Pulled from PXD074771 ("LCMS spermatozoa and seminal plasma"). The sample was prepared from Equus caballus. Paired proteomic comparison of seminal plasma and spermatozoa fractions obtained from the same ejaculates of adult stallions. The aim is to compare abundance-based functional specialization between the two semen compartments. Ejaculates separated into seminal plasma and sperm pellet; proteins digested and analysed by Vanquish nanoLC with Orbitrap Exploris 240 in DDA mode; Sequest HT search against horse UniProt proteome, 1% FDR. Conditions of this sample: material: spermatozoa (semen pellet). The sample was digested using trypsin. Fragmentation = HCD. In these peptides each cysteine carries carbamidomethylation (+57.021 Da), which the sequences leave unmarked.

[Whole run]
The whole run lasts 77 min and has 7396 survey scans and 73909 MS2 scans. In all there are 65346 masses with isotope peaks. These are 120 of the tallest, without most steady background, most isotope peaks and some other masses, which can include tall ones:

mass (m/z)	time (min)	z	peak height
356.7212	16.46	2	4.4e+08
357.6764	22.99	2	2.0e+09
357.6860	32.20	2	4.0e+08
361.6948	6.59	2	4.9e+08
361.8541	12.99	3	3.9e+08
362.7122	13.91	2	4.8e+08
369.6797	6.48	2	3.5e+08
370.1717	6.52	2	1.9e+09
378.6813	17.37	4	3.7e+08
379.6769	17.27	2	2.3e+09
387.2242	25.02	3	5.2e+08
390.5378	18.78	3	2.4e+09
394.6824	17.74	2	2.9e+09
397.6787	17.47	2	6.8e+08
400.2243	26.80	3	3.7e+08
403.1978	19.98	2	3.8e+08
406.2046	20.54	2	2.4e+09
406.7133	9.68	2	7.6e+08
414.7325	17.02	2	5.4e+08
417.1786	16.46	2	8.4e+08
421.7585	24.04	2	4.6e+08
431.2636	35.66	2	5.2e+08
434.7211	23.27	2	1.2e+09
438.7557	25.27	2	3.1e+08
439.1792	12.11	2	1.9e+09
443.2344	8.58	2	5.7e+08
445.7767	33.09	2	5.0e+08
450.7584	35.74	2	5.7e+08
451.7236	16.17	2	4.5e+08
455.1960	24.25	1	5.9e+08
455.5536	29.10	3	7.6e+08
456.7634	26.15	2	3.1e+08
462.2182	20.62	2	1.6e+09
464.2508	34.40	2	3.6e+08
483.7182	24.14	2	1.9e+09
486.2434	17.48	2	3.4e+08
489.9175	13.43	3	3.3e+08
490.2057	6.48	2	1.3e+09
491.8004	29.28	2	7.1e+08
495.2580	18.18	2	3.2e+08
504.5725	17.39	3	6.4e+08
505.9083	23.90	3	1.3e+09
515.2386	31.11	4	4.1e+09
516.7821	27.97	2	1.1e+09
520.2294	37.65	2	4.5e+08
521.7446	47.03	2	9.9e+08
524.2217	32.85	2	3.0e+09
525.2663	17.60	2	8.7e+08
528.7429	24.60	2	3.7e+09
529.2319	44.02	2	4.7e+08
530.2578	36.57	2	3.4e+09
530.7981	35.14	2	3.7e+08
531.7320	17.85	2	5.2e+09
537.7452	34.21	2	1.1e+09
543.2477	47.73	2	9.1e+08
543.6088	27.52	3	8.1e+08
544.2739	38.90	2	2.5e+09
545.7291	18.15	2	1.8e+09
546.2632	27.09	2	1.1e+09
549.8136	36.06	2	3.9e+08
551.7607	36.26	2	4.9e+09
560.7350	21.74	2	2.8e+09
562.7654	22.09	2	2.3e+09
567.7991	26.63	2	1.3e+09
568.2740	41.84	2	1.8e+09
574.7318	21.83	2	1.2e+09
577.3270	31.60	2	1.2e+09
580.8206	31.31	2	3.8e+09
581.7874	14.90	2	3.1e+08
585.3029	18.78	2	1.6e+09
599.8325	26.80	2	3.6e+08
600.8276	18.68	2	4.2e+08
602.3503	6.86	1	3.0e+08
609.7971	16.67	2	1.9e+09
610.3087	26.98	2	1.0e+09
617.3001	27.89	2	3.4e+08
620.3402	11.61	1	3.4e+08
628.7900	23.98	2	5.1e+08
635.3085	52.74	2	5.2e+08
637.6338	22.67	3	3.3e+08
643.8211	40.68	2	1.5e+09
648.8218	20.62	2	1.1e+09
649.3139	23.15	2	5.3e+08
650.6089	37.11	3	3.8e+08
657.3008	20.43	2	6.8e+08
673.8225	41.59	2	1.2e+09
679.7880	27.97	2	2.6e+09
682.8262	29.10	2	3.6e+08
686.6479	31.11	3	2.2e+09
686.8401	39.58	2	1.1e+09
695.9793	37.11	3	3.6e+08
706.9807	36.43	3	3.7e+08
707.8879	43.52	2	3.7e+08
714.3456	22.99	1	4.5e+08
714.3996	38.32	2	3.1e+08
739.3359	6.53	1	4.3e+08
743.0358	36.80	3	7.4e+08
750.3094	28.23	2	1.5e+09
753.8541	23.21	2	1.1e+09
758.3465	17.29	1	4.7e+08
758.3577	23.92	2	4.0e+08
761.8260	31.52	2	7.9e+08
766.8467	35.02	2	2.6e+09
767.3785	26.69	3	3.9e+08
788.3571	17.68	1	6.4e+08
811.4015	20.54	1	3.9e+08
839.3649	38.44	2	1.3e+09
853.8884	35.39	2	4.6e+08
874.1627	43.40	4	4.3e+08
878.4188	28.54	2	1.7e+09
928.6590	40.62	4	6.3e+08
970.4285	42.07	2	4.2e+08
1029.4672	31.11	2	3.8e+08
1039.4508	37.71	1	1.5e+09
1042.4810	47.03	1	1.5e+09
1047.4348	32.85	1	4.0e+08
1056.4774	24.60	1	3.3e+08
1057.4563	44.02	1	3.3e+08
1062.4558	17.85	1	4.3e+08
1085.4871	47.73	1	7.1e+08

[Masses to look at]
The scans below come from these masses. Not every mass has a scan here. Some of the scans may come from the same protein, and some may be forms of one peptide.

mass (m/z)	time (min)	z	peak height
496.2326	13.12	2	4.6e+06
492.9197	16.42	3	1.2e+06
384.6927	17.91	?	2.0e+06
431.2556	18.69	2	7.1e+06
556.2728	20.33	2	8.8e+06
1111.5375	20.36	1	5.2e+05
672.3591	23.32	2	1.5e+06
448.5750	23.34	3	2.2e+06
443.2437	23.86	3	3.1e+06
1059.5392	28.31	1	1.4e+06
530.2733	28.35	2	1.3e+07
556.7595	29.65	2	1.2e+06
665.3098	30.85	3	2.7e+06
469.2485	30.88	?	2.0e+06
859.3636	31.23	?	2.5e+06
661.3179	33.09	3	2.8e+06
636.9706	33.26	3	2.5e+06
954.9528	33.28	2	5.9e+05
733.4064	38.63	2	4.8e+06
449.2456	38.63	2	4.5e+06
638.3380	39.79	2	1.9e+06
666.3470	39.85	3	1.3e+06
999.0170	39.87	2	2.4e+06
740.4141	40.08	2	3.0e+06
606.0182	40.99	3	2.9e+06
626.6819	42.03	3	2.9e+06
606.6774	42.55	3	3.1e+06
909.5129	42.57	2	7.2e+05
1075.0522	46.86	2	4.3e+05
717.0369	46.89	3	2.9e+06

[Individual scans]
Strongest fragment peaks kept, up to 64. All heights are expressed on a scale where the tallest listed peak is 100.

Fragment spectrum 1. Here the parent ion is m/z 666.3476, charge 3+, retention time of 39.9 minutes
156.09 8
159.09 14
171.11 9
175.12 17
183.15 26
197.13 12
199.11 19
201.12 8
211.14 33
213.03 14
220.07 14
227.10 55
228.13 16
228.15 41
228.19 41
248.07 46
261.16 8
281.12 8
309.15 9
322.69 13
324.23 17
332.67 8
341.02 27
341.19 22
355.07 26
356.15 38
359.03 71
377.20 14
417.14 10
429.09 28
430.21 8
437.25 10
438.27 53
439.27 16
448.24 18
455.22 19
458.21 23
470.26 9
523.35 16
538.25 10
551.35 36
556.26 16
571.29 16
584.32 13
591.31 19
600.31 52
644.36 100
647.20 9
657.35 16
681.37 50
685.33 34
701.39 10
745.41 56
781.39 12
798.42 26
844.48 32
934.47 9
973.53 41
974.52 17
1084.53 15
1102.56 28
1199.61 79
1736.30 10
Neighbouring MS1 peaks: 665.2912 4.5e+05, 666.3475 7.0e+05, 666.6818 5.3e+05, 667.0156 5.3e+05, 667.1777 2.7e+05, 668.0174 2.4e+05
Proposed sequence: SCPILNIPEEVTPVATEK
Probability correct: 0.99
What each peak is:
644.36 → y6
1199.61 → y11
745.41 → y7
227.10 → int(PE)
438.27 → int(PILN)
600.31 → y11^2
248.07 → b2
973.53 → y9
356.15 → int(PEE)
551.35 → int(PILNI)
685.33 → b6
211.14 → int(PI)
844.48 → y8
1102.56 → y10
798.42 → b7
183.15 → int(PI-CO)
458.21 → b4
591.31 → y11-H2O^2
199.11 → int(TP)
455.22 → int(PEEV)
448.24 → y4
556.26 → int(PEEVT)
571.29 → b5
228.13 → int(LN)
377.20 → y3
220.07 → a2
322.69 → y6^2
197.13 → int(PV)
781.39 → b7-NH3
171.11 → int(VA)
430.21 → a4
201.12 → int(VT)

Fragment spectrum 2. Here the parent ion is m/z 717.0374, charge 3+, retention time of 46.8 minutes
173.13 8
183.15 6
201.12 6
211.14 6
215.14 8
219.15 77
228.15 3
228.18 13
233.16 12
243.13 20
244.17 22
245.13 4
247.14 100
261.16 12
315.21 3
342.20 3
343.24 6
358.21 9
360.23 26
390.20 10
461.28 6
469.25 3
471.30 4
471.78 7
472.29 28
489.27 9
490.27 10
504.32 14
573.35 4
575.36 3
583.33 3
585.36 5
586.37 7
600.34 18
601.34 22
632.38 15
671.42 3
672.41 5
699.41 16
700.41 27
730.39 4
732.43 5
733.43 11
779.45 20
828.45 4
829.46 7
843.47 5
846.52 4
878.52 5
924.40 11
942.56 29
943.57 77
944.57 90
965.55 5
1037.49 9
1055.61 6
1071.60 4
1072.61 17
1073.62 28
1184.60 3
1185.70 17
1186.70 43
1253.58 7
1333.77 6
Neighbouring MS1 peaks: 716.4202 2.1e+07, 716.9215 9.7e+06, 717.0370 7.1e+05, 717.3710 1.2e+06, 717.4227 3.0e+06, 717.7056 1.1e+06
Proposed sequence: TVIGDHGDEIFSVFGAPFLK
Probability correct: 0.90
What each peak is:
779.45 → y7
632.38 → y6
504.32 → y4
924.40 → b9
1037.49 → b10
173.13 → a2
1253.58 → b12-H2O
201.12 → b2
965.55 → y9
878.52 → y8
575.36 → y5
Probably mixed in: VFLEPLFLEVPK/2 at m/z 715.92, with y2 244.17, b2 247.14, b3 360.23, b4 489.27, y5 585.36, b6 699.41, y6 732.43, y8 942.56, y9 1071.60

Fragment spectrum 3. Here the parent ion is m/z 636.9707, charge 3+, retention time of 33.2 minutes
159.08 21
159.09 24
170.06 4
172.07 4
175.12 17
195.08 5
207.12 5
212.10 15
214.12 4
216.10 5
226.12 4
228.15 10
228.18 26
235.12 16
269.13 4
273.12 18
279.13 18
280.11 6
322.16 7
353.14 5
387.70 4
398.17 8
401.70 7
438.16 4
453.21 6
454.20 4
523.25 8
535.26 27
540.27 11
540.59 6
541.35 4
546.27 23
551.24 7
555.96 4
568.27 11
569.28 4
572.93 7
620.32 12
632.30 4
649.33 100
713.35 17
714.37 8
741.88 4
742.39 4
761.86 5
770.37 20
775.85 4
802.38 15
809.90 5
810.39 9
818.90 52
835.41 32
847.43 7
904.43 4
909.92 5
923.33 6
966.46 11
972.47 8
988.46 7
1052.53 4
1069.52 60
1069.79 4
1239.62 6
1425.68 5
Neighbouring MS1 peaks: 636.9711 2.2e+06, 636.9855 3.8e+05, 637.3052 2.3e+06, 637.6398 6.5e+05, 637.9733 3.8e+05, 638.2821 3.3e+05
Proposed sequence: TGNPNGEGLPHWPVYDR
Probability correct: 0.99
What each peak is:
649.33 → y5
1069.52 → y8
818.90 → y14^2
835.41 → y6
535.26 → y8^2
159.09 → Imm-W
546.27 → y14^3
159.08 → b2
770.37 → y13^2
273.12 → b3
175.12 → y1
713.35 → y12^2
235.12 → int(PH)
212.10 → int(NP)
620.32 → y10^2
568.27 → int(PNGEGL)
810.39 → b15^2
398.17 → int(PNGE)
972.47 → y7
1239.62 → y10
453.21 → y3
1425.68 → y12
761.86 → y13-NH3^2
207.12 → int(PH-CO)
353.14 → b4-NH3
809.90 → y14-H2O^2
172.07 → int(GN)
904.43 → y16^2
269.13 → int(GNP)
632.30 → y5-NH3

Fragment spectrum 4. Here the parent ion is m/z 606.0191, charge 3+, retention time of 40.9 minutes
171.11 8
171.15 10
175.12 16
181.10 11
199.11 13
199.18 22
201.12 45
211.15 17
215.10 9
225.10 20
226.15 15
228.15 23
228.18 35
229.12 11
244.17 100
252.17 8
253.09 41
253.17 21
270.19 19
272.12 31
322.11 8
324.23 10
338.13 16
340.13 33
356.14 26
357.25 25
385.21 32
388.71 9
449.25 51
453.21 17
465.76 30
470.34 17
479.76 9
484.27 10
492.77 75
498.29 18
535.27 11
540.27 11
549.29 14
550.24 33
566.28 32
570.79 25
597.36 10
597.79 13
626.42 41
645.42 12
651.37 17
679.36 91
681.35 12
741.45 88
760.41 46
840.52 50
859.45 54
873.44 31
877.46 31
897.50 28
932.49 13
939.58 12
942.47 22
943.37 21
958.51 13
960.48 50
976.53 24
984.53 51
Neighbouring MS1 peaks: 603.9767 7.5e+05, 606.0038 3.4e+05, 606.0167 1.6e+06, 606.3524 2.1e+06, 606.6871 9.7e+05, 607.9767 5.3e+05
Proposed sequence: MSHPLLPTVVDGVLLPK
Probability correct: 0.99
What each peak is:
244.17 → y2
679.36 → b6
741.45 → y7
859.45 → b8-H2O
840.52 → y8
626.42 → y6
566.28 → b5
385.21 → int(DGVL)
877.46 → b8
272.12 → int(VDG)
356.14 → b3
357.25 → y3
976.53 → b9
651.37 → a6
338.13 → b3-H2O
226.15 → y2-H2O
958.51 → b9-H2O
939.58 → y9
324.23 → int(PLL)
388.71 → b7^2
479.76 → b9-H2O^2

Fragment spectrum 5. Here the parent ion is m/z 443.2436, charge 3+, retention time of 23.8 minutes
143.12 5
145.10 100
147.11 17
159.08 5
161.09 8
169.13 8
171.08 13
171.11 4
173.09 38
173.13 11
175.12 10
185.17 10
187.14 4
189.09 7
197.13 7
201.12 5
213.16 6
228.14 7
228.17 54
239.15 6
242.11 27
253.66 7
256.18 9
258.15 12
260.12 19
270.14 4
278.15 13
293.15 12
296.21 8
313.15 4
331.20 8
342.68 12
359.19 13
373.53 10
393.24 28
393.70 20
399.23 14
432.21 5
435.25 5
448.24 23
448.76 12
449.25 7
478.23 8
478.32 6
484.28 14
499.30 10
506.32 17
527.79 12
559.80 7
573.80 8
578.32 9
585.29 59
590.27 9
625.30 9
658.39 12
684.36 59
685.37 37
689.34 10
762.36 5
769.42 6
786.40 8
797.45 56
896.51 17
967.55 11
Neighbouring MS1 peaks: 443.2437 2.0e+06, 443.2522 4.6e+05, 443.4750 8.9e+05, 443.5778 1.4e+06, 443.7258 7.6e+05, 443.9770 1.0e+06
Proposed sequence: TATSAVIVHCLR
Probability correct: 0.99
What each peak is:
145.10 → a2
585.29 → y4
684.36 → y5
797.45 → y6
173.09 → b2
242.11 → int(ATS-H2O)
448.24 → y3
260.12 → int(ATS)
896.51 → y7
399.23 → y6^2
484.28 → y8^2
359.19 → int(TSAV)
171.08 → int(TS-H2O)
293.15 → y4^2
448.76 → y7^2
527.79 → y9^2
342.68 → y5^2
258.15 → int(SAV)
967.55 → y8
185.17 → int(VI-CO)
175.12 → y1
578.32 → y10^2
161.09 → int(TS-CO)
189.09 → int(TS)
213.16 → int(VI)
143.12 → int(AV-CO)
159.08 → int(SA)
171.11 → int(AV)

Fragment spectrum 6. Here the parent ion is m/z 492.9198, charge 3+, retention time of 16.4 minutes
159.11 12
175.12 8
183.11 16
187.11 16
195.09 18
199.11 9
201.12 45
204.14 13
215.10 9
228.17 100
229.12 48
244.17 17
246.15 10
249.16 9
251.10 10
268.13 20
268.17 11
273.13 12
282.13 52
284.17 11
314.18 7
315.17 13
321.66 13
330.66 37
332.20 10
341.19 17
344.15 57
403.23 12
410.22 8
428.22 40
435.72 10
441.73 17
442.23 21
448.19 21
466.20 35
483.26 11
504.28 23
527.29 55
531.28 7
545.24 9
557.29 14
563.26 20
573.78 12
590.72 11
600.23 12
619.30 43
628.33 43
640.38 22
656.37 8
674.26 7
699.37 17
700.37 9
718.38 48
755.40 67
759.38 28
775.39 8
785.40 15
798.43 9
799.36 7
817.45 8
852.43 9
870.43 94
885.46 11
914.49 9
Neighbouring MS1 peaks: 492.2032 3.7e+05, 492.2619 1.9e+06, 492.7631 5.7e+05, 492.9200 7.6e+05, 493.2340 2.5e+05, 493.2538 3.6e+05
Proposed sequence: GHPSSPPVVDTAQGK
Probability correct: 0.99
What each peak is:
282.13 → b6^2
718.38 → y7
619.30 → y6
428.22 → y13^3
330.66 → b7^2
466.20 → b5
759.38 → b8
504.28 → y5
448.19 → b5-H2O
563.26 → b6
195.09 → b2
187.11 → y2-NH3
321.66 → b7-H2O^2
204.14 → y2
315.17 → y3-NH3
273.13 → b6-H2O^2
403.23 → y4
332.20 → y3
700.37 → y7-H2O
914.49 → y9
545.24 → b6-H2O
817.45 → y8
314.18 → y3-H2O

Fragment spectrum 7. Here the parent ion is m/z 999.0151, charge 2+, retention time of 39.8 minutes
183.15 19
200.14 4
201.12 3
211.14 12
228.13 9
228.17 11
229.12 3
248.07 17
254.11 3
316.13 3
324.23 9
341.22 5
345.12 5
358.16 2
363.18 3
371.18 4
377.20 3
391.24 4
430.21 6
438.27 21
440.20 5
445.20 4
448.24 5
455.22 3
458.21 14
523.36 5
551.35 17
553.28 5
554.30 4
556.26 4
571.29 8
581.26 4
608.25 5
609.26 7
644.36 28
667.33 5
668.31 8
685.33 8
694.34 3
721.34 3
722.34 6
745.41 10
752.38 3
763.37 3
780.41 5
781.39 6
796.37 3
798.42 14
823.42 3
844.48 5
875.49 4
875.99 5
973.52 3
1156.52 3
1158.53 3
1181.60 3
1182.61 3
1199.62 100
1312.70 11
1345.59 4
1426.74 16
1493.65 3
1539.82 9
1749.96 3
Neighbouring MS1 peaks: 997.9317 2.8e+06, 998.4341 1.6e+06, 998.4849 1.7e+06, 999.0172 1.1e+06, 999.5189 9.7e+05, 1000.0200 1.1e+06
The same neutral mass as scan 1, in a different charge state and at about the same time. The peaks in common include scan 1's b7, y3, y4, y6, y7, y8, y9 and y11.
Proposed sequence: SCPILNIPEEVTPVATEK
Probability correct: 0.99
What each peak is:
1199.62 → y11
644.36 → y6
438.27 → int(PILN)
183.15 → int(PI-CO)
248.07 → b2
551.35 → int(PILNI)
1426.74 → y13
798.42 → b7
458.21 → b4
211.14 → int(PI)
1312.70 → y12
745.41 → y7
1539.82 → y14
324.23 → int(PIL)
228.13 → int(LN)
571.29 → b5
668.31 → b6-NH3
685.33 → b6
430.21 → a4
781.39 → b7-NH3
341.22 → int(ILN)
448.24 → y4
875.99 → y16^2 13C
345.12 → b3
440.20 → b4-H2O
667.33 → b6-H2O
844.48 → y8
553.28 → b5-H2O
780.41 → b7-H2O
875.49 → y16^2
371.18 → int(CPI)
200.14 → int(LN-CO)
377.20 → y3
973.52 → y9
229.12 → int(EV)
1182.61 → y11-H2O 13C
1181.60 → y11-H2O
201.12 → int(VT)
1749.96 → y16
455.22 → int(PEEV)
358.16 → int(EEV)

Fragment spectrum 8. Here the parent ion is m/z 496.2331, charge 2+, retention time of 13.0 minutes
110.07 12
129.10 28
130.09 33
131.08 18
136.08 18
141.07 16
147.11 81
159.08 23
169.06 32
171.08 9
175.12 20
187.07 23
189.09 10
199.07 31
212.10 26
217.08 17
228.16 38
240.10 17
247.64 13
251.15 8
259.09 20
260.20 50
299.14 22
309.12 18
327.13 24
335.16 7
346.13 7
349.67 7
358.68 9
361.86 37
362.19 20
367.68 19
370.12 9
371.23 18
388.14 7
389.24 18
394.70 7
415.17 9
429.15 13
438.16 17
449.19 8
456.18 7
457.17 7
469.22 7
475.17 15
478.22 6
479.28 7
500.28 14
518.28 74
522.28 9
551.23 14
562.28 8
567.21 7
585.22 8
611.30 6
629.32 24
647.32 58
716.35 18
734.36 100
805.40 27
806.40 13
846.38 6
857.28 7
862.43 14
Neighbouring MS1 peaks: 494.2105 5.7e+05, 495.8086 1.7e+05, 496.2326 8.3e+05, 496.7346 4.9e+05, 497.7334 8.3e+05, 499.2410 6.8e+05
Proposed sequence: EGASEEEIK
Probability correct: 0.99
What each peak is:
734.36 → y6
147.11 → y1
518.28 → y4
647.32 → y5
260.20 → y2
130.09 → y1-NH3
169.06 → b2-H2O
199.07 → int(SE-H2O)
129.10 → y1-H2O
805.40 → y7
629.32 → y5-H2O
327.13 → b4-H2O
159.08 → a2
187.07 → b2
259.09 → int(EE)
367.68 → y6^2
371.23 → y3-H2O
716.35 → y6-H2O
389.24 → y3
240.10 → b3-H2O
217.08 → int(SE)
475.17 → int(SEEE)
862.43 → y8
500.28 → y4-H2O
189.09 → int(SE-CO)
358.68 → y6-H2O^2
370.12 → int(EEE-H2O)
585.22 → b6-H2O
346.13 → int(SEE)
388.14 → int(EEE)
456.18 → b5-H2O

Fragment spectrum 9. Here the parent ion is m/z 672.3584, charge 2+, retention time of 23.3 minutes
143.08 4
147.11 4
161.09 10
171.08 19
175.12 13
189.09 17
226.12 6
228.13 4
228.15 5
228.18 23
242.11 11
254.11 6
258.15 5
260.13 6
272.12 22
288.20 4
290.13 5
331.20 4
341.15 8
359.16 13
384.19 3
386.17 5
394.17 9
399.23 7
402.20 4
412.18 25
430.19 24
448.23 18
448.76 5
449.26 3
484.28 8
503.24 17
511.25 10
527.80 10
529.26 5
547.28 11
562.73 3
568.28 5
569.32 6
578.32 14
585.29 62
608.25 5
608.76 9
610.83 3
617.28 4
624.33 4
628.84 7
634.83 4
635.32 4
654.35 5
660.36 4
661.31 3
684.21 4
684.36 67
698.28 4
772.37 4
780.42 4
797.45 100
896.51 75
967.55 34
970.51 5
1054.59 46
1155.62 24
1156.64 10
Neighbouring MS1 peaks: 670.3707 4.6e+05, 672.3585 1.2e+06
Proposed sequence: STTSAVIVHCLR
Probability correct: 0.99
What each peak is:
797.45 → y6
896.51 → y7
684.36 → y5
585.29 → y4
1054.59 → y9
967.55 → y8
1155.62 → y10
430.19 → b5-H2O
272.12 → b3-H2O
171.08 → b2-H2O
448.23 → y3
189.09 → b2
578.32 → y10^2
359.16 → b4-H2O
175.12 → y1
242.11 → int(TSA-H2O)
547.28 → b6
161.09 → a2
527.80 → y9^2
484.28 → y8^2
628.84 → y11^2
399.23 → y6^2
260.13 → int(TSA)
569.32 → y10-H2O^2
529.26 → b6-H2O
258.15 → int(SAV)
448.76 → y7^2
290.13 → b3
660.36 → b7
288.20 → y2
780.42 → y6-NH3

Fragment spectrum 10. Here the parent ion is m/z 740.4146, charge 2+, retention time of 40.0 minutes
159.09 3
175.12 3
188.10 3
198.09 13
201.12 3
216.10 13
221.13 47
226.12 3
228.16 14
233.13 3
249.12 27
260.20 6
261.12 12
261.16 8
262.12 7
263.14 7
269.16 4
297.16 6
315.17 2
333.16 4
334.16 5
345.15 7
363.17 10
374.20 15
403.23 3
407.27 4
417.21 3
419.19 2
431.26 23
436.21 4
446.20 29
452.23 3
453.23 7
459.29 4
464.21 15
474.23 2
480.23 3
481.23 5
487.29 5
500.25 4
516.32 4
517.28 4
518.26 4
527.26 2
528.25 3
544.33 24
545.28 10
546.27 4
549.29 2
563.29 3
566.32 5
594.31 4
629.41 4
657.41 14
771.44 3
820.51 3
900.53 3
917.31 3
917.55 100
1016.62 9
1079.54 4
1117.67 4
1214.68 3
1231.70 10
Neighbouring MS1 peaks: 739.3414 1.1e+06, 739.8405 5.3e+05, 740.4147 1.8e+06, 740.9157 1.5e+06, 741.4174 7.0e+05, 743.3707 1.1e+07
Proposed sequence: TFNTVPYIIGINK
Probability correct: 0.99
What each peak is:
917.55 → y8
221.13 → a2
446.20 → b4-H2O
249.12 → b2
431.26 → y4
464.21 → b4
198.09 → int(NT-H2O)
216.10 → int(NT)
261.12 → int(PY)
363.17 → b3
1231.70 → y11
545.28 → b5-H2O
1016.62 → y9
261.16 → y2
345.15 → b3-H2O
262.12 → int(FN)
297.16 → int(NTV-H2O)
487.29 → int(PYII)
1117.67 → y10
820.51 → y7
188.10 → int(NT-CO)
563.29 → b5
201.12 → int(TV)
900.53 → y8-NH3
233.13 → int(PY-CO)
1214.68 → y11-NH3
315.17 → int(NTV)

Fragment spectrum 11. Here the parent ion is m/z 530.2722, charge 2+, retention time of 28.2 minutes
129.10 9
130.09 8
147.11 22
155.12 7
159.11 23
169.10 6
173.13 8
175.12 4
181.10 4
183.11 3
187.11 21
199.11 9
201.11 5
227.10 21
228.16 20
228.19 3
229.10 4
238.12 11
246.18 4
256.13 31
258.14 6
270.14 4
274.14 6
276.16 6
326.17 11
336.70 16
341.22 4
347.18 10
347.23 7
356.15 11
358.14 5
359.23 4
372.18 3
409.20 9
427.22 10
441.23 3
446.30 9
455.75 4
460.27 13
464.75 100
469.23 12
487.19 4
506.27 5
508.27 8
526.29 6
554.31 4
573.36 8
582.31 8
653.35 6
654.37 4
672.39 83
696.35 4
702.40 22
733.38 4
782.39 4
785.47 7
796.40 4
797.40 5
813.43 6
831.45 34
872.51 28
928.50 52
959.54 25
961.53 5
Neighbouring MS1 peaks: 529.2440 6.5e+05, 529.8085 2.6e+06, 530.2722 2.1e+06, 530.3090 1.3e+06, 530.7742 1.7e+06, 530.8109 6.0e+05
Proposed sequence: MPEEILAEK
Probability correct: 0.99
What each peak is:
464.75 → y8^2
928.50 → y8
831.45 → y7
702.40 → y6
147.11 → y1
460.27 → y4
469.23 → int(PEEI)
356.15 → int(PEE)
129.10 → y1-H2O
130.09 → y1-NH3
573.36 → y5
582.31 → int(PEEIL)
653.35 → int(PEEILA)
276.16 → y2
813.43 → y7-H2O
258.14 → y2-H2O
201.11 → a2
358.14 → b3
455.75 → y8-H2O^2
487.19 → b4
229.10 → b2
372.18 → int(EEI)
Probably mixed in: VSSLPEVTVK/2 at m/z 529.81, with b2 187.11, y2 246.18, b3 274.14, y3 347.23, y4 446.30, y6 672.39, y7 785.47, y8 872.51, y9 959.54

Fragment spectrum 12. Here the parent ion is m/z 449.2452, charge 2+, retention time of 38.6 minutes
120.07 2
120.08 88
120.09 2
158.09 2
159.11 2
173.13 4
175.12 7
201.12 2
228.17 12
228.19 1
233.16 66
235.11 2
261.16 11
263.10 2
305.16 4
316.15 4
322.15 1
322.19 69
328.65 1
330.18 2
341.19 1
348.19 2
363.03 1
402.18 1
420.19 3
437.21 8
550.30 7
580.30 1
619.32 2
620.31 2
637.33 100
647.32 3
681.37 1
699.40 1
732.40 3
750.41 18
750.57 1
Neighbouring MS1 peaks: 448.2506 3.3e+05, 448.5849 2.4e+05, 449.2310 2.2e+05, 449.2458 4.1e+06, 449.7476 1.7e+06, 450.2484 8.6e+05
Proposed sequence: FLSLDFR
Probability correct: 0.99
What each peak is:
637.33 → y5
120.08 → Imm-F
322.19 → y2
233.16 → a2
750.41 → y6
261.16 → b2
437.21 → y3
550.30 → y4
175.12 → y1
316.15 → int(SLD)
173.13 → int(LS-CO)
305.16 → y2-NH3
732.40 → y6-H2O
420.19 → y3-NH3
330.18 → b3-H2O
619.32 → y5-H2O
348.19 → b3
201.12 → int(LS)
158.09 → y1-NH3
263.10 → int(DF)
235.11 → int(DF-CO)

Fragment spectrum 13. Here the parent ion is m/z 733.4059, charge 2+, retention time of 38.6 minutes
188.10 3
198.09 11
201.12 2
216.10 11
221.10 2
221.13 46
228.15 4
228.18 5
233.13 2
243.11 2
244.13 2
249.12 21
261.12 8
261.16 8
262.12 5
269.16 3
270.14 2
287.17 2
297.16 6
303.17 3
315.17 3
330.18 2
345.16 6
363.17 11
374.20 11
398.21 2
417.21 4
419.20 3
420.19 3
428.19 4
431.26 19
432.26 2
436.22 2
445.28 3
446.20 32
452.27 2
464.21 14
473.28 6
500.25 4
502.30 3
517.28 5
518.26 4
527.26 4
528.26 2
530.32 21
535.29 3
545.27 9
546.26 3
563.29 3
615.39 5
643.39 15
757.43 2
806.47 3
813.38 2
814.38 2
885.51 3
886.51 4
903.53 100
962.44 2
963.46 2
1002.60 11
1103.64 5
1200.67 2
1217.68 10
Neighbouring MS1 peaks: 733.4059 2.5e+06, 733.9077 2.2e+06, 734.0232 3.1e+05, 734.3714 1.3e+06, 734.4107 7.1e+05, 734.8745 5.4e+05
Proposed sequence: TFNTVPYIVGINK
Probability correct: 0.99
What each peak is:
903.53 → y8
221.13 → a2
446.20 → b4-H2O
249.12 → b2
431.26 → y4
464.21 → b4
216.10 → int(NT)
198.09 → int(NT-H2O)
363.17 → b3
1002.60 → y9
1217.68 → y11
545.27 → b5-H2O
261.12 → int(PY)
261.16 → y2
473.28 → int(VPYI)
345.16 → b3-H2O
297.16 → int(NTV-H2O)
1103.64 → y10
262.12 → int(FN)
886.51 → y8-NH3
546.26 → b5-NH3
188.10 → int(NT-CO)
535.29 → a5
806.47 → y7
563.29 → b5
315.17 → int(NTV)
436.22 → a4
233.13 → int(PY-CO)
1200.67 → y11-NH3
244.13 → y2-NH3
452.27 → y8^2
201.12 → int(TV)

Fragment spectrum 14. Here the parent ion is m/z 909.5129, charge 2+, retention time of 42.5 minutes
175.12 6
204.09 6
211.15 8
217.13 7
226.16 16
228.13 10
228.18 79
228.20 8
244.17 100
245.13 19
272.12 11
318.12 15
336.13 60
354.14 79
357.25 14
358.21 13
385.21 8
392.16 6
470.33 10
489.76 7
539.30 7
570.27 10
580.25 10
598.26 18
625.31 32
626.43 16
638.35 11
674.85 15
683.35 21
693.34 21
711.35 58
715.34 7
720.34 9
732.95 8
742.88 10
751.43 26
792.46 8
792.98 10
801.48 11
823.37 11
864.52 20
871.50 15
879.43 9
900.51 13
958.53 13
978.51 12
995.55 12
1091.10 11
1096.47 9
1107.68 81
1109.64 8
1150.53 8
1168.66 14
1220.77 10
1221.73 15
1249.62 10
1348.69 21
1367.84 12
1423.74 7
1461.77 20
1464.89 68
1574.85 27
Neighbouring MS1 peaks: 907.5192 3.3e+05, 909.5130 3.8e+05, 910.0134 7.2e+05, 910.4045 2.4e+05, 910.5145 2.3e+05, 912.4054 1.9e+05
Proposed sequence: ESHPFLPAVVDGVLLPK
Probability correct: 0.99
What each peak is:
244.17 → y2
1107.68 → y11
354.14 → b3
1464.89 → y14
336.13 → b3-H2O
711.35 → b6
625.31 → b12^2
1574.85 → b15
683.35 → a6
1348.69 → b13
693.34 → b6-H2O
1461.77 → b14
245.13 → int(PF)
598.26 → b5
226.16 → y2-H2O
626.43 → y6
674.85 → b13^2
357.25 → y3
358.21 → int(PFL)
900.51 → prec-H2O^2
978.51 → b9
1367.84 → y13
801.48 → y15^2
272.12 → int(VDG)
1220.77 → y12
792.98 → y15-NH3^2
580.25 → b5-H2O
1249.62 → b12
470.33 → y4
879.43 → b8
792.46 → y15-H2O^2
211.15 → int(LP)
732.95 → y14^2
385.21 → int(AVVD)
539.30 → b10^2
217.13 → int(PF-CO)
489.76 → b9^2

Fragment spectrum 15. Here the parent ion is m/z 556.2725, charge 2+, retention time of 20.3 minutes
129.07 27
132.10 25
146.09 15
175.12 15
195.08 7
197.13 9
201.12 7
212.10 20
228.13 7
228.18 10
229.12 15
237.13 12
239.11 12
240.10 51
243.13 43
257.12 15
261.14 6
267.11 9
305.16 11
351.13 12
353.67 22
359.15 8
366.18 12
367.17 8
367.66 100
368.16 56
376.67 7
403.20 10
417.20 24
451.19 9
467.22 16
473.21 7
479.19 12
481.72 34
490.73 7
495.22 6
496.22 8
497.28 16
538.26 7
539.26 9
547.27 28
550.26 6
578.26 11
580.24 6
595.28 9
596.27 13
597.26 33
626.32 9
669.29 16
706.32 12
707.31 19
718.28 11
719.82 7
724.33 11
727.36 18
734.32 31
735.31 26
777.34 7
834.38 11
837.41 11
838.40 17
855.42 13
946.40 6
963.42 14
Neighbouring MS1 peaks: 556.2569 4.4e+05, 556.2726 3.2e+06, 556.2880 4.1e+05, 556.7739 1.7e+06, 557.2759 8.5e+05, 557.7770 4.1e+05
Proposed sequence: QQQTEHVEL
Probability correct: 0.99
What each peak is:
367.66 → b6-H2O^2
368.16 → b3-NH3
240.10 → b2-NH3
243.13 → y2-H2O
481.72 → b8-H2O^2
597.26 → b5-H2O
734.32 → b6-H2O
547.27 → prec-H2O^2
735.31 → b6-NH3
132.10 → y1
417.20 → b7-H2O^2
727.36 → y6
838.40 → y7-NH3
497.28 → y4
467.22 → int(TEHV)
257.12 → b2
229.12 → int(VE)
963.42 → b8-NH3
855.42 → y7
237.13 → int(HV)
239.11 → b2-H2O
366.18 → int(EHV)
834.38 → b7-NH3
837.41 → y7-H2O
626.32 → y5
267.11 → int(EH)
367.17 → b3-H2O
490.73 → b8^2
376.67 → b6^2
201.12 → int(VE-CO)
495.22 → int(EHVE)
261.14 → y2

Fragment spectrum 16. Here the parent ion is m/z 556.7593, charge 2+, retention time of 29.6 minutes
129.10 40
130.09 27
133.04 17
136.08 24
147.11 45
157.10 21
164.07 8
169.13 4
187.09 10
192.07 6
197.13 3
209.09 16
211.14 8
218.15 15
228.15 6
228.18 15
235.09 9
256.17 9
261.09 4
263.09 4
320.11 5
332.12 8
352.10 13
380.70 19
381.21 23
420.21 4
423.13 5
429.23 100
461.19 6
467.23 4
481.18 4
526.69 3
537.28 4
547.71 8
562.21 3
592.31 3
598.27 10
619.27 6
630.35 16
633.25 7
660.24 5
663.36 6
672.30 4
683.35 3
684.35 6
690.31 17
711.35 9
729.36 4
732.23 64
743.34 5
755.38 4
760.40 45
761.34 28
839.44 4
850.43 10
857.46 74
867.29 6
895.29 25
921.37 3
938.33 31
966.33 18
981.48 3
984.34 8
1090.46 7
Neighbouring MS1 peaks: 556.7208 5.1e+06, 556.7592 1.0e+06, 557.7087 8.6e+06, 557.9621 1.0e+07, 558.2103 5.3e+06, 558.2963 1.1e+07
Proposed sequence: MMGYPLSEGK
Probability correct: 0.99
What each peak is:
147.11 → y1
129.10 → y1-H2O
130.09 → y1-NH3
136.08 → Imm-Y
630.35 → y6
850.43 → y8
235.09 → a2
320.11 → b3
420.21 → y4
263.09 → b2
562.21 → b5-H2O
981.48 → y9

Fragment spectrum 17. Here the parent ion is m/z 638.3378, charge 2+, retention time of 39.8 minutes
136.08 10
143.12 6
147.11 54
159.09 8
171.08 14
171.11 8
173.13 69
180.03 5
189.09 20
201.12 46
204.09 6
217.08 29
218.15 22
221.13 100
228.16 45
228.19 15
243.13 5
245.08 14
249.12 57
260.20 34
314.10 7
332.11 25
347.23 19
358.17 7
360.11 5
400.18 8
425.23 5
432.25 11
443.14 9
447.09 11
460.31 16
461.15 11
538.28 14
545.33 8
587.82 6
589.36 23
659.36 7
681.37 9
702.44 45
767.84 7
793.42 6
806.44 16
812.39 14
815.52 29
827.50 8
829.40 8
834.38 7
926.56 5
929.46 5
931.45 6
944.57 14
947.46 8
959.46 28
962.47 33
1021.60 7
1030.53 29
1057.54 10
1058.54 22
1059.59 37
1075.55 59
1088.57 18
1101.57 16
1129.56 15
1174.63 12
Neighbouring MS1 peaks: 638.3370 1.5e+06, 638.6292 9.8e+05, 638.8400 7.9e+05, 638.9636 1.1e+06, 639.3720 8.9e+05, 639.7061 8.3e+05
Proposed sequence: TDDELLELSLK
Probability correct: 0.99
What each peak is:
147.11 → y1
702.44 → y6
1059.59 → y9
260.20 → y2
815.52 → y7
217.08 → b2
332.11 → b3
589.36 → y5
189.09 → a2
347.23 → y3
1101.57 → a10
460.31 → y4
1129.56 → b10
944.57 → y8
1174.63 → y10
461.15 → b4
443.14 → b4-H2O
314.10 → b3-H2O
587.82 → y10^2
360.11 → int(DDE)
929.46 → b8
926.56 → y8-H2O

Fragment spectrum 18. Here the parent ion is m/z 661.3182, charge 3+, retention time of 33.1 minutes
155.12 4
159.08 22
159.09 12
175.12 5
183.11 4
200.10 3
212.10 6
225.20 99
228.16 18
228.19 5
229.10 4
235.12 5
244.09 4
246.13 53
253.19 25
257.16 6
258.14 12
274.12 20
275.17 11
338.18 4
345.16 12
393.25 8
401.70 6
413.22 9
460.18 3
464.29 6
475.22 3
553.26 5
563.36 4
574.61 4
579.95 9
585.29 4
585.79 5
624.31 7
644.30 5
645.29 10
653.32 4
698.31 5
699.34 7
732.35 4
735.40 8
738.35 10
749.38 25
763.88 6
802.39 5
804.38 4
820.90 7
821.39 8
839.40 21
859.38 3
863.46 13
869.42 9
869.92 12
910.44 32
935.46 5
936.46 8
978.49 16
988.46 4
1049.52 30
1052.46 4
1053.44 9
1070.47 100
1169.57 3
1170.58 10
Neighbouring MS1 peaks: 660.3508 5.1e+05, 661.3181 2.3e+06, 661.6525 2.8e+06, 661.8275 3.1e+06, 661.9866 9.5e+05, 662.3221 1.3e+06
Proposed sequence: TGSPNGEGLPHWPVYDQK
Probability correct: 0.90
What each peak is:
749.38 → y6
159.08 → b2
159.09 → Imm-W
258.14 → y2-NH3
275.17 → y2
257.16 → y2-H2O
935.46 → y7
585.79 → y9^2 13C
553.26 → y4
585.29 → y9^2
1169.57 → y9

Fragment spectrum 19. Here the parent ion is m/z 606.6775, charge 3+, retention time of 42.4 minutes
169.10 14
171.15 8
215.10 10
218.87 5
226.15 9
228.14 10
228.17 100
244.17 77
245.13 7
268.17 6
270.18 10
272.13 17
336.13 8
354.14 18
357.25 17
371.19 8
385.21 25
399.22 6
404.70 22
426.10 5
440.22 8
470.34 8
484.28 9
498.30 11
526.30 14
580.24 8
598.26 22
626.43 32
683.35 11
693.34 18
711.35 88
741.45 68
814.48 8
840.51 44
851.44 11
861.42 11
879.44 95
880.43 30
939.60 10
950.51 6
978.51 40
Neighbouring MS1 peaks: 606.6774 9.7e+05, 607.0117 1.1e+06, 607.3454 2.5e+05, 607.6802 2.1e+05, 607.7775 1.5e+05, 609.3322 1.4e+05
Same neutral mass as scan 14, in a different charge state and at about the same time. Recurring here: scan 14's b5, b6, b8, b9, y2, y3, y4 and y6.
Proposed sequence: ESHPFLPAVVDGVLLPK
Probability correct: 0.99
What each peak is:
879.44 → b8
711.35 → b6
244.17 → y2
741.45 → y7
840.51 → y8
978.51 → b9
626.43 → y6
385.21 → int(AVVD)
404.70 → b7^2
598.26 → b5
354.14 → b3
693.34 → b6-H2O
357.25 → y3
272.13 → int(VDG)
526.30 → int(PFLPA)
169.10 → int(PA)
861.42 → b8-H2O
851.44 → a8
683.35 → a6
215.10 → int(VD)
939.60 → y9
270.18 → int(AVV)
226.15 → y2-H2O
371.19 → int(VVDG)
470.34 → y4
336.13 → b3-H2O
440.22 → b8^2
245.13 → int(PF)
950.51 → a9
268.17 → int(PAV)

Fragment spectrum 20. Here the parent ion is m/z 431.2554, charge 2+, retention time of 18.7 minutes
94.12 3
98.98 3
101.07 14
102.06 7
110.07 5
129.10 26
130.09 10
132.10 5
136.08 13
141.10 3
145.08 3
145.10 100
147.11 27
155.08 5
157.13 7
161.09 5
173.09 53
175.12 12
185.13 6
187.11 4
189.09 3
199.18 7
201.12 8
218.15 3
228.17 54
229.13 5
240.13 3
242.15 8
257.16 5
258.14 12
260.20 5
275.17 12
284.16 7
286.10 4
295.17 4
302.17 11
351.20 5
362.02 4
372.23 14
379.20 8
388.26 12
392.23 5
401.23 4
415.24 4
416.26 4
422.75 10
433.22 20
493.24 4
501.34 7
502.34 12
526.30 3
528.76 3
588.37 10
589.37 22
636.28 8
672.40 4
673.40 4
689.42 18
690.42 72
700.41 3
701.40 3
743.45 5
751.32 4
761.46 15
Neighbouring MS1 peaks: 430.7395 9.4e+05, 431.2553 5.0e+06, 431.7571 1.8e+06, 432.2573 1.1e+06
Proposed sequence: TATSLLQK
Probability correct: 0.99
What each peak is:
145.10 → a2
173.09 → b2
147.11 → y1
129.10 → y1-H2O
689.42 → y6
101.07 → Imm-Q
388.26 → y3
258.14 → y2-NH3
275.17 → y2
302.17 → int(TSL)
130.09 → y1-NH3
588.37 → y5
284.16 → int(TSL-H2O)
501.34 → y4
155.08 → b2-H2O
257.16 → y2-H2O

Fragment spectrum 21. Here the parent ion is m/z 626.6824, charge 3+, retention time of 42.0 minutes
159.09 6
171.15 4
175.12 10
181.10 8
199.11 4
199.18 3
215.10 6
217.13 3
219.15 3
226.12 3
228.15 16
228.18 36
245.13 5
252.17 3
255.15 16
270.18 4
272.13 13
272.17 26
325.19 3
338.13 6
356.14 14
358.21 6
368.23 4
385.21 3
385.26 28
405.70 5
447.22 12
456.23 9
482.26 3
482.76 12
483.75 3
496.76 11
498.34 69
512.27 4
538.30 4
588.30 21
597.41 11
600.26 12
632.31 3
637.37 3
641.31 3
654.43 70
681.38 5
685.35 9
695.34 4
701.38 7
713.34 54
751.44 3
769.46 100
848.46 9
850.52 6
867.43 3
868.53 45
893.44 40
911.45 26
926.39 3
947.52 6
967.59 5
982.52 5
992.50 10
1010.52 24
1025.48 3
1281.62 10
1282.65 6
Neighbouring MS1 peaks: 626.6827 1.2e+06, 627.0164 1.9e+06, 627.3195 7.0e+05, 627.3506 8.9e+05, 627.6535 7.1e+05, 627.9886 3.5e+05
Proposed sequence: ESHPFLPTVVDGVLLPR as its M+2 isotope
Probability correct: 0.99
What each peak is:
769.46 → y7
654.43 → y6
498.34 → y4
868.53 → y8
385.26 → y3
272.17 → y2
255.15 → y2-NH3
272.13 → int(VDG)
597.41 → y5
175.12 → y1
181.10 → int(PT-H2O)
215.10 → int(VD)
850.52 → y8-H2O
358.21 → int(PFL)
245.13 → int(PF)
967.59 → y9
368.23 → y3-NH3
270.18 → int(GVL)
199.11 → int(PT)
512.27 → int(PTVVD)
385.21 → int(DGVL)
751.44 → y7-H2O
217.13 → int(PF-CO)

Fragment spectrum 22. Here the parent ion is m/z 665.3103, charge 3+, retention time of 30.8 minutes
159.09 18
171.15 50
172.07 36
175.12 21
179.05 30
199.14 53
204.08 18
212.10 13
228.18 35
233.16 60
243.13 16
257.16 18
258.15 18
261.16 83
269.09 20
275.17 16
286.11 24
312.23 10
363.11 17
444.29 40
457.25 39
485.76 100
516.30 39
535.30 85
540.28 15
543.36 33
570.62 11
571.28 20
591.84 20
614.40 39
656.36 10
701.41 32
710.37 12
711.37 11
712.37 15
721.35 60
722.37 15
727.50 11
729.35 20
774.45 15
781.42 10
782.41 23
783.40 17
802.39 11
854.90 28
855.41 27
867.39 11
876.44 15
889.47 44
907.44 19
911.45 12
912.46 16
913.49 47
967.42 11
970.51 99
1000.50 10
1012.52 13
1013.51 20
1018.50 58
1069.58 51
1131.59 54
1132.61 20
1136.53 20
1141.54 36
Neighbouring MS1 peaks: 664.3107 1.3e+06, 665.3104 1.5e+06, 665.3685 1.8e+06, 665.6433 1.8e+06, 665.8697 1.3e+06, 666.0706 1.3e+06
Proposed sequence: NGNPNGEGLPHWPAYDQK
Probability correct: 0.90
What each peak is:
721.35 → y6
172.07 → b2
1141.54 → y9
854.90 → y15^2
286.11 → b3
269.09 → b3-NH3
571.28 → y9^2
907.44 → y7
257.16 → y2-H2O
258.15 → y2-NH3
159.09 → Imm-W
275.17 → y2

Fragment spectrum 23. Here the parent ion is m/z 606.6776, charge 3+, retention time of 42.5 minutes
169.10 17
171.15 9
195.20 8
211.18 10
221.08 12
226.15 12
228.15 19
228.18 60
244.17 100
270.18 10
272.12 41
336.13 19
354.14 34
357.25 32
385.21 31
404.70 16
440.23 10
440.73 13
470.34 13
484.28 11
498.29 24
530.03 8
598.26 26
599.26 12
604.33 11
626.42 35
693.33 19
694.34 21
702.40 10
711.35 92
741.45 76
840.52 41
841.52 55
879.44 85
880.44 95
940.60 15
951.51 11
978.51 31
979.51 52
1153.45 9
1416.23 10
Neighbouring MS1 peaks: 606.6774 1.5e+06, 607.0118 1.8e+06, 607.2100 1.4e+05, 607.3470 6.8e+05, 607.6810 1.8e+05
Same neutral mass as scan 14, at another charge and at about the same time. Recurring here: that scan's b5, b6, b8, b9, y2, y3, y4 and y6.
Proposed sequence: ESHPFLPAVVDGVLLPK
Probability correct: 0.99
What each peak is:
244.17 → y2
880.44 → b8 13C
711.35 → b6
879.44 → b8
741.45 → y7
272.12 → int(VDG)
840.52 → y8
626.42 → y6
354.14 → b3
357.25 → y3
978.51 → b9
385.21 → int(AVVD)
598.26 → b5
693.33 → b6-H2O
336.13 → b3-H2O
169.10 → int(PA)
404.70 → b7^2
470.34 → y4
226.15 → y2-H2O
440.23 → b8^2
270.18 → int(AVV)

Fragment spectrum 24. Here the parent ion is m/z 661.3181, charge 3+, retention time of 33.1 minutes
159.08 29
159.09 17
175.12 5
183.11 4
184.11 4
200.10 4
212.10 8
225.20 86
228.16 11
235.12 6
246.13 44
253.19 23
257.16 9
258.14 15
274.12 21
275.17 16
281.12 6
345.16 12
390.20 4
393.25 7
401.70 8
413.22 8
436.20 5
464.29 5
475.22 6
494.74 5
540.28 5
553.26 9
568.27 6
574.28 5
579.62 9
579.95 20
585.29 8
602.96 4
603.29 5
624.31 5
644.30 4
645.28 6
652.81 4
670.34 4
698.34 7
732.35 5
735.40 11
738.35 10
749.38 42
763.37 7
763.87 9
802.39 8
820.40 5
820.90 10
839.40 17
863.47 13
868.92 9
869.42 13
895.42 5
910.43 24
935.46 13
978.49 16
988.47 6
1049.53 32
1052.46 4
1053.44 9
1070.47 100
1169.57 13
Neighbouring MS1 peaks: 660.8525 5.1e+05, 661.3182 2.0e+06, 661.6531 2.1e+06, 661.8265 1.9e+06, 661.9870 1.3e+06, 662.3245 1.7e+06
Same precursor as scan 18 and at about the same time. Shared peaks include that scan's b2, y2, y4, y6, y7, y9 and y9^2.
Proposed sequence: TGSPNGEGLPHWPVYDQK
Probability correct: 0.99
What each peak is:
749.38 → y6
159.08 → b2
910.43 → b10
159.09 → Imm-W
275.17 → y2
258.14 → y2-NH3
869.42 → y15^2 13C
1169.57 → y9
935.46 → y7
820.90 → y14^2 13C
868.92 → y15^2
553.26 → y4
257.16 → y2-H2O
579.62 → y15^3
763.87 → y13^2 13C
585.29 → y9^2
763.37 → y13^2
568.27 → int(PNGEGL)
475.22 → int(PVYD)
820.40 → y14^2
670.34 → y11^2
390.20 → y3

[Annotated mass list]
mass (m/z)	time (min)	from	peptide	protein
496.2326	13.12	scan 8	EGASEEEIK	Carboxylic ester hydrolase (A0A3Q2HQV6)
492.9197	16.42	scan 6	GHPSSPPVVDTAQGK	a variant or close relative of Carboxylic ester hydrolase (A0A3Q2HQV6)
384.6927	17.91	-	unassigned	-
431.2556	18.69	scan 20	TATSLLQK	Carboxylic ester hydrolase (A0A3Q2HQV6)
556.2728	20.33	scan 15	QQQTEHVEL	Carboxylic ester hydrolase (A0A3Q2HQV6)
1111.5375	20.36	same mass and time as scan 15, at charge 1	QQQTEHVEL	Carboxylic ester hydrolase (A0A3Q2HQV6)
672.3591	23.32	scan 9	STTSAVIVHCLR	a variant or close relative of Carboxylic ester hydrolase (A0A3Q2HQV6)
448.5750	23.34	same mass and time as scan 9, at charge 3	STTSAVIVHCLR	a variant or close relative of Carboxylic ester hydrolase (A0A3Q2HQV6)
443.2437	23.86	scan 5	TATSAVIVHCLR	Carboxylic ester hydrolase (A0A3Q2HQV6)
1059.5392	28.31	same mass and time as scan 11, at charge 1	MPEEILAEK	Carboxylic ester hydrolase (A0A3Q2HQV6)
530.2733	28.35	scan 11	MPEEILAEK	Carboxylic ester hydrolase (A0A3Q2HQV6)
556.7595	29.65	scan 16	MMGYPLSEGK	Carboxylic ester hydrolase (A0A3Q2HQV6)
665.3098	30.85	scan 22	NGNPNGEGLPHWPAYDQK	Carboxylic ester hydrolase (A0A3Q2HQV6)
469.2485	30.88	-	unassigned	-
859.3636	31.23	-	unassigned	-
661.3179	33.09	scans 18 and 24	TGSPNGEGLPHWPVYDQK	a variant or close relative of Carboxylic ester hydrolase (A0A3Q2HQV6)
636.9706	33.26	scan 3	TGNPNGEGLPHWPVYDR	a variant or close relative of Carboxylic ester hydrolase (A0A3Q2HQV6)
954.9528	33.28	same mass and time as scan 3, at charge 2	TGNPNGEGLPHWPVYDR	a variant or close relative of Carboxylic ester hydrolase (A0A3Q2HQV6)
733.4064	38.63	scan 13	TFNTVPYIVGINK	a variant or close relative of Carboxylic ester hydrolase (A0A3Q2HQV6)
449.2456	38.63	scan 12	FLSLDFR	Carboxylic ester hydrolase (A0A3Q2HQV6)
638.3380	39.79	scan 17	TDDELLELSLK	a variant or close relative of Carboxylic ester hydrolase (A0A3Q2HQV6)
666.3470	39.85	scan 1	SCPILNIPEEVTPVATEK	Carboxylic ester hydrolase (A0A3Q2HQV6)
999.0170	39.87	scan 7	SCPILNIPEEVTPVATEK	Carboxylic ester hydrolase (A0A3Q2HQV6)
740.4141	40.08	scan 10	TFNTVPYIIGINK	Carboxylic ester hydrolase (A0A3Q2HQV6)
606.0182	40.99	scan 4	MSHPLLPTVVDGVLLPK	a variant or close relative of Carboxylic ester hydrolase (A0A3Q2HQV6)
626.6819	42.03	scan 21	ESHPFLPTVVDGVLLPR as its M+2 isotope	a variant or close relative of Carboxylic ester hydrolase (A0A3Q2HQV6)
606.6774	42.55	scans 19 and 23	ESHPFLPAVVDGVLLPK	Carboxylic ester hydrolase (A0A3Q2HQV6)
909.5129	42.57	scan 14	ESHPFLPAVVDGVLLPK	Carboxylic ester hydrolase (A0A3Q2HQV6)
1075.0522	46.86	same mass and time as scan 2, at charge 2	TVIGDHGDEIFSVFGAPFLK	Carboxylic ester hydrolase (A0A3Q2HQV6)
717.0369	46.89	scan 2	TVIGDHGDEIFSVFGAPFLK	Carboxylic ester hydrolase (A0A3Q2HQV6)

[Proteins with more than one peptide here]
- Scans 1, 2, 3, 4, 5, 6, 7, 8, 9, 10, 11, 12, 13, 14, 15, 16, 17, 18, 19, 20, 21, 22, 23 and 24: 20 peptides of Carboxylic ester hydrolase (LOC100050992, A0A3Q2HQV6) or of its close relatives.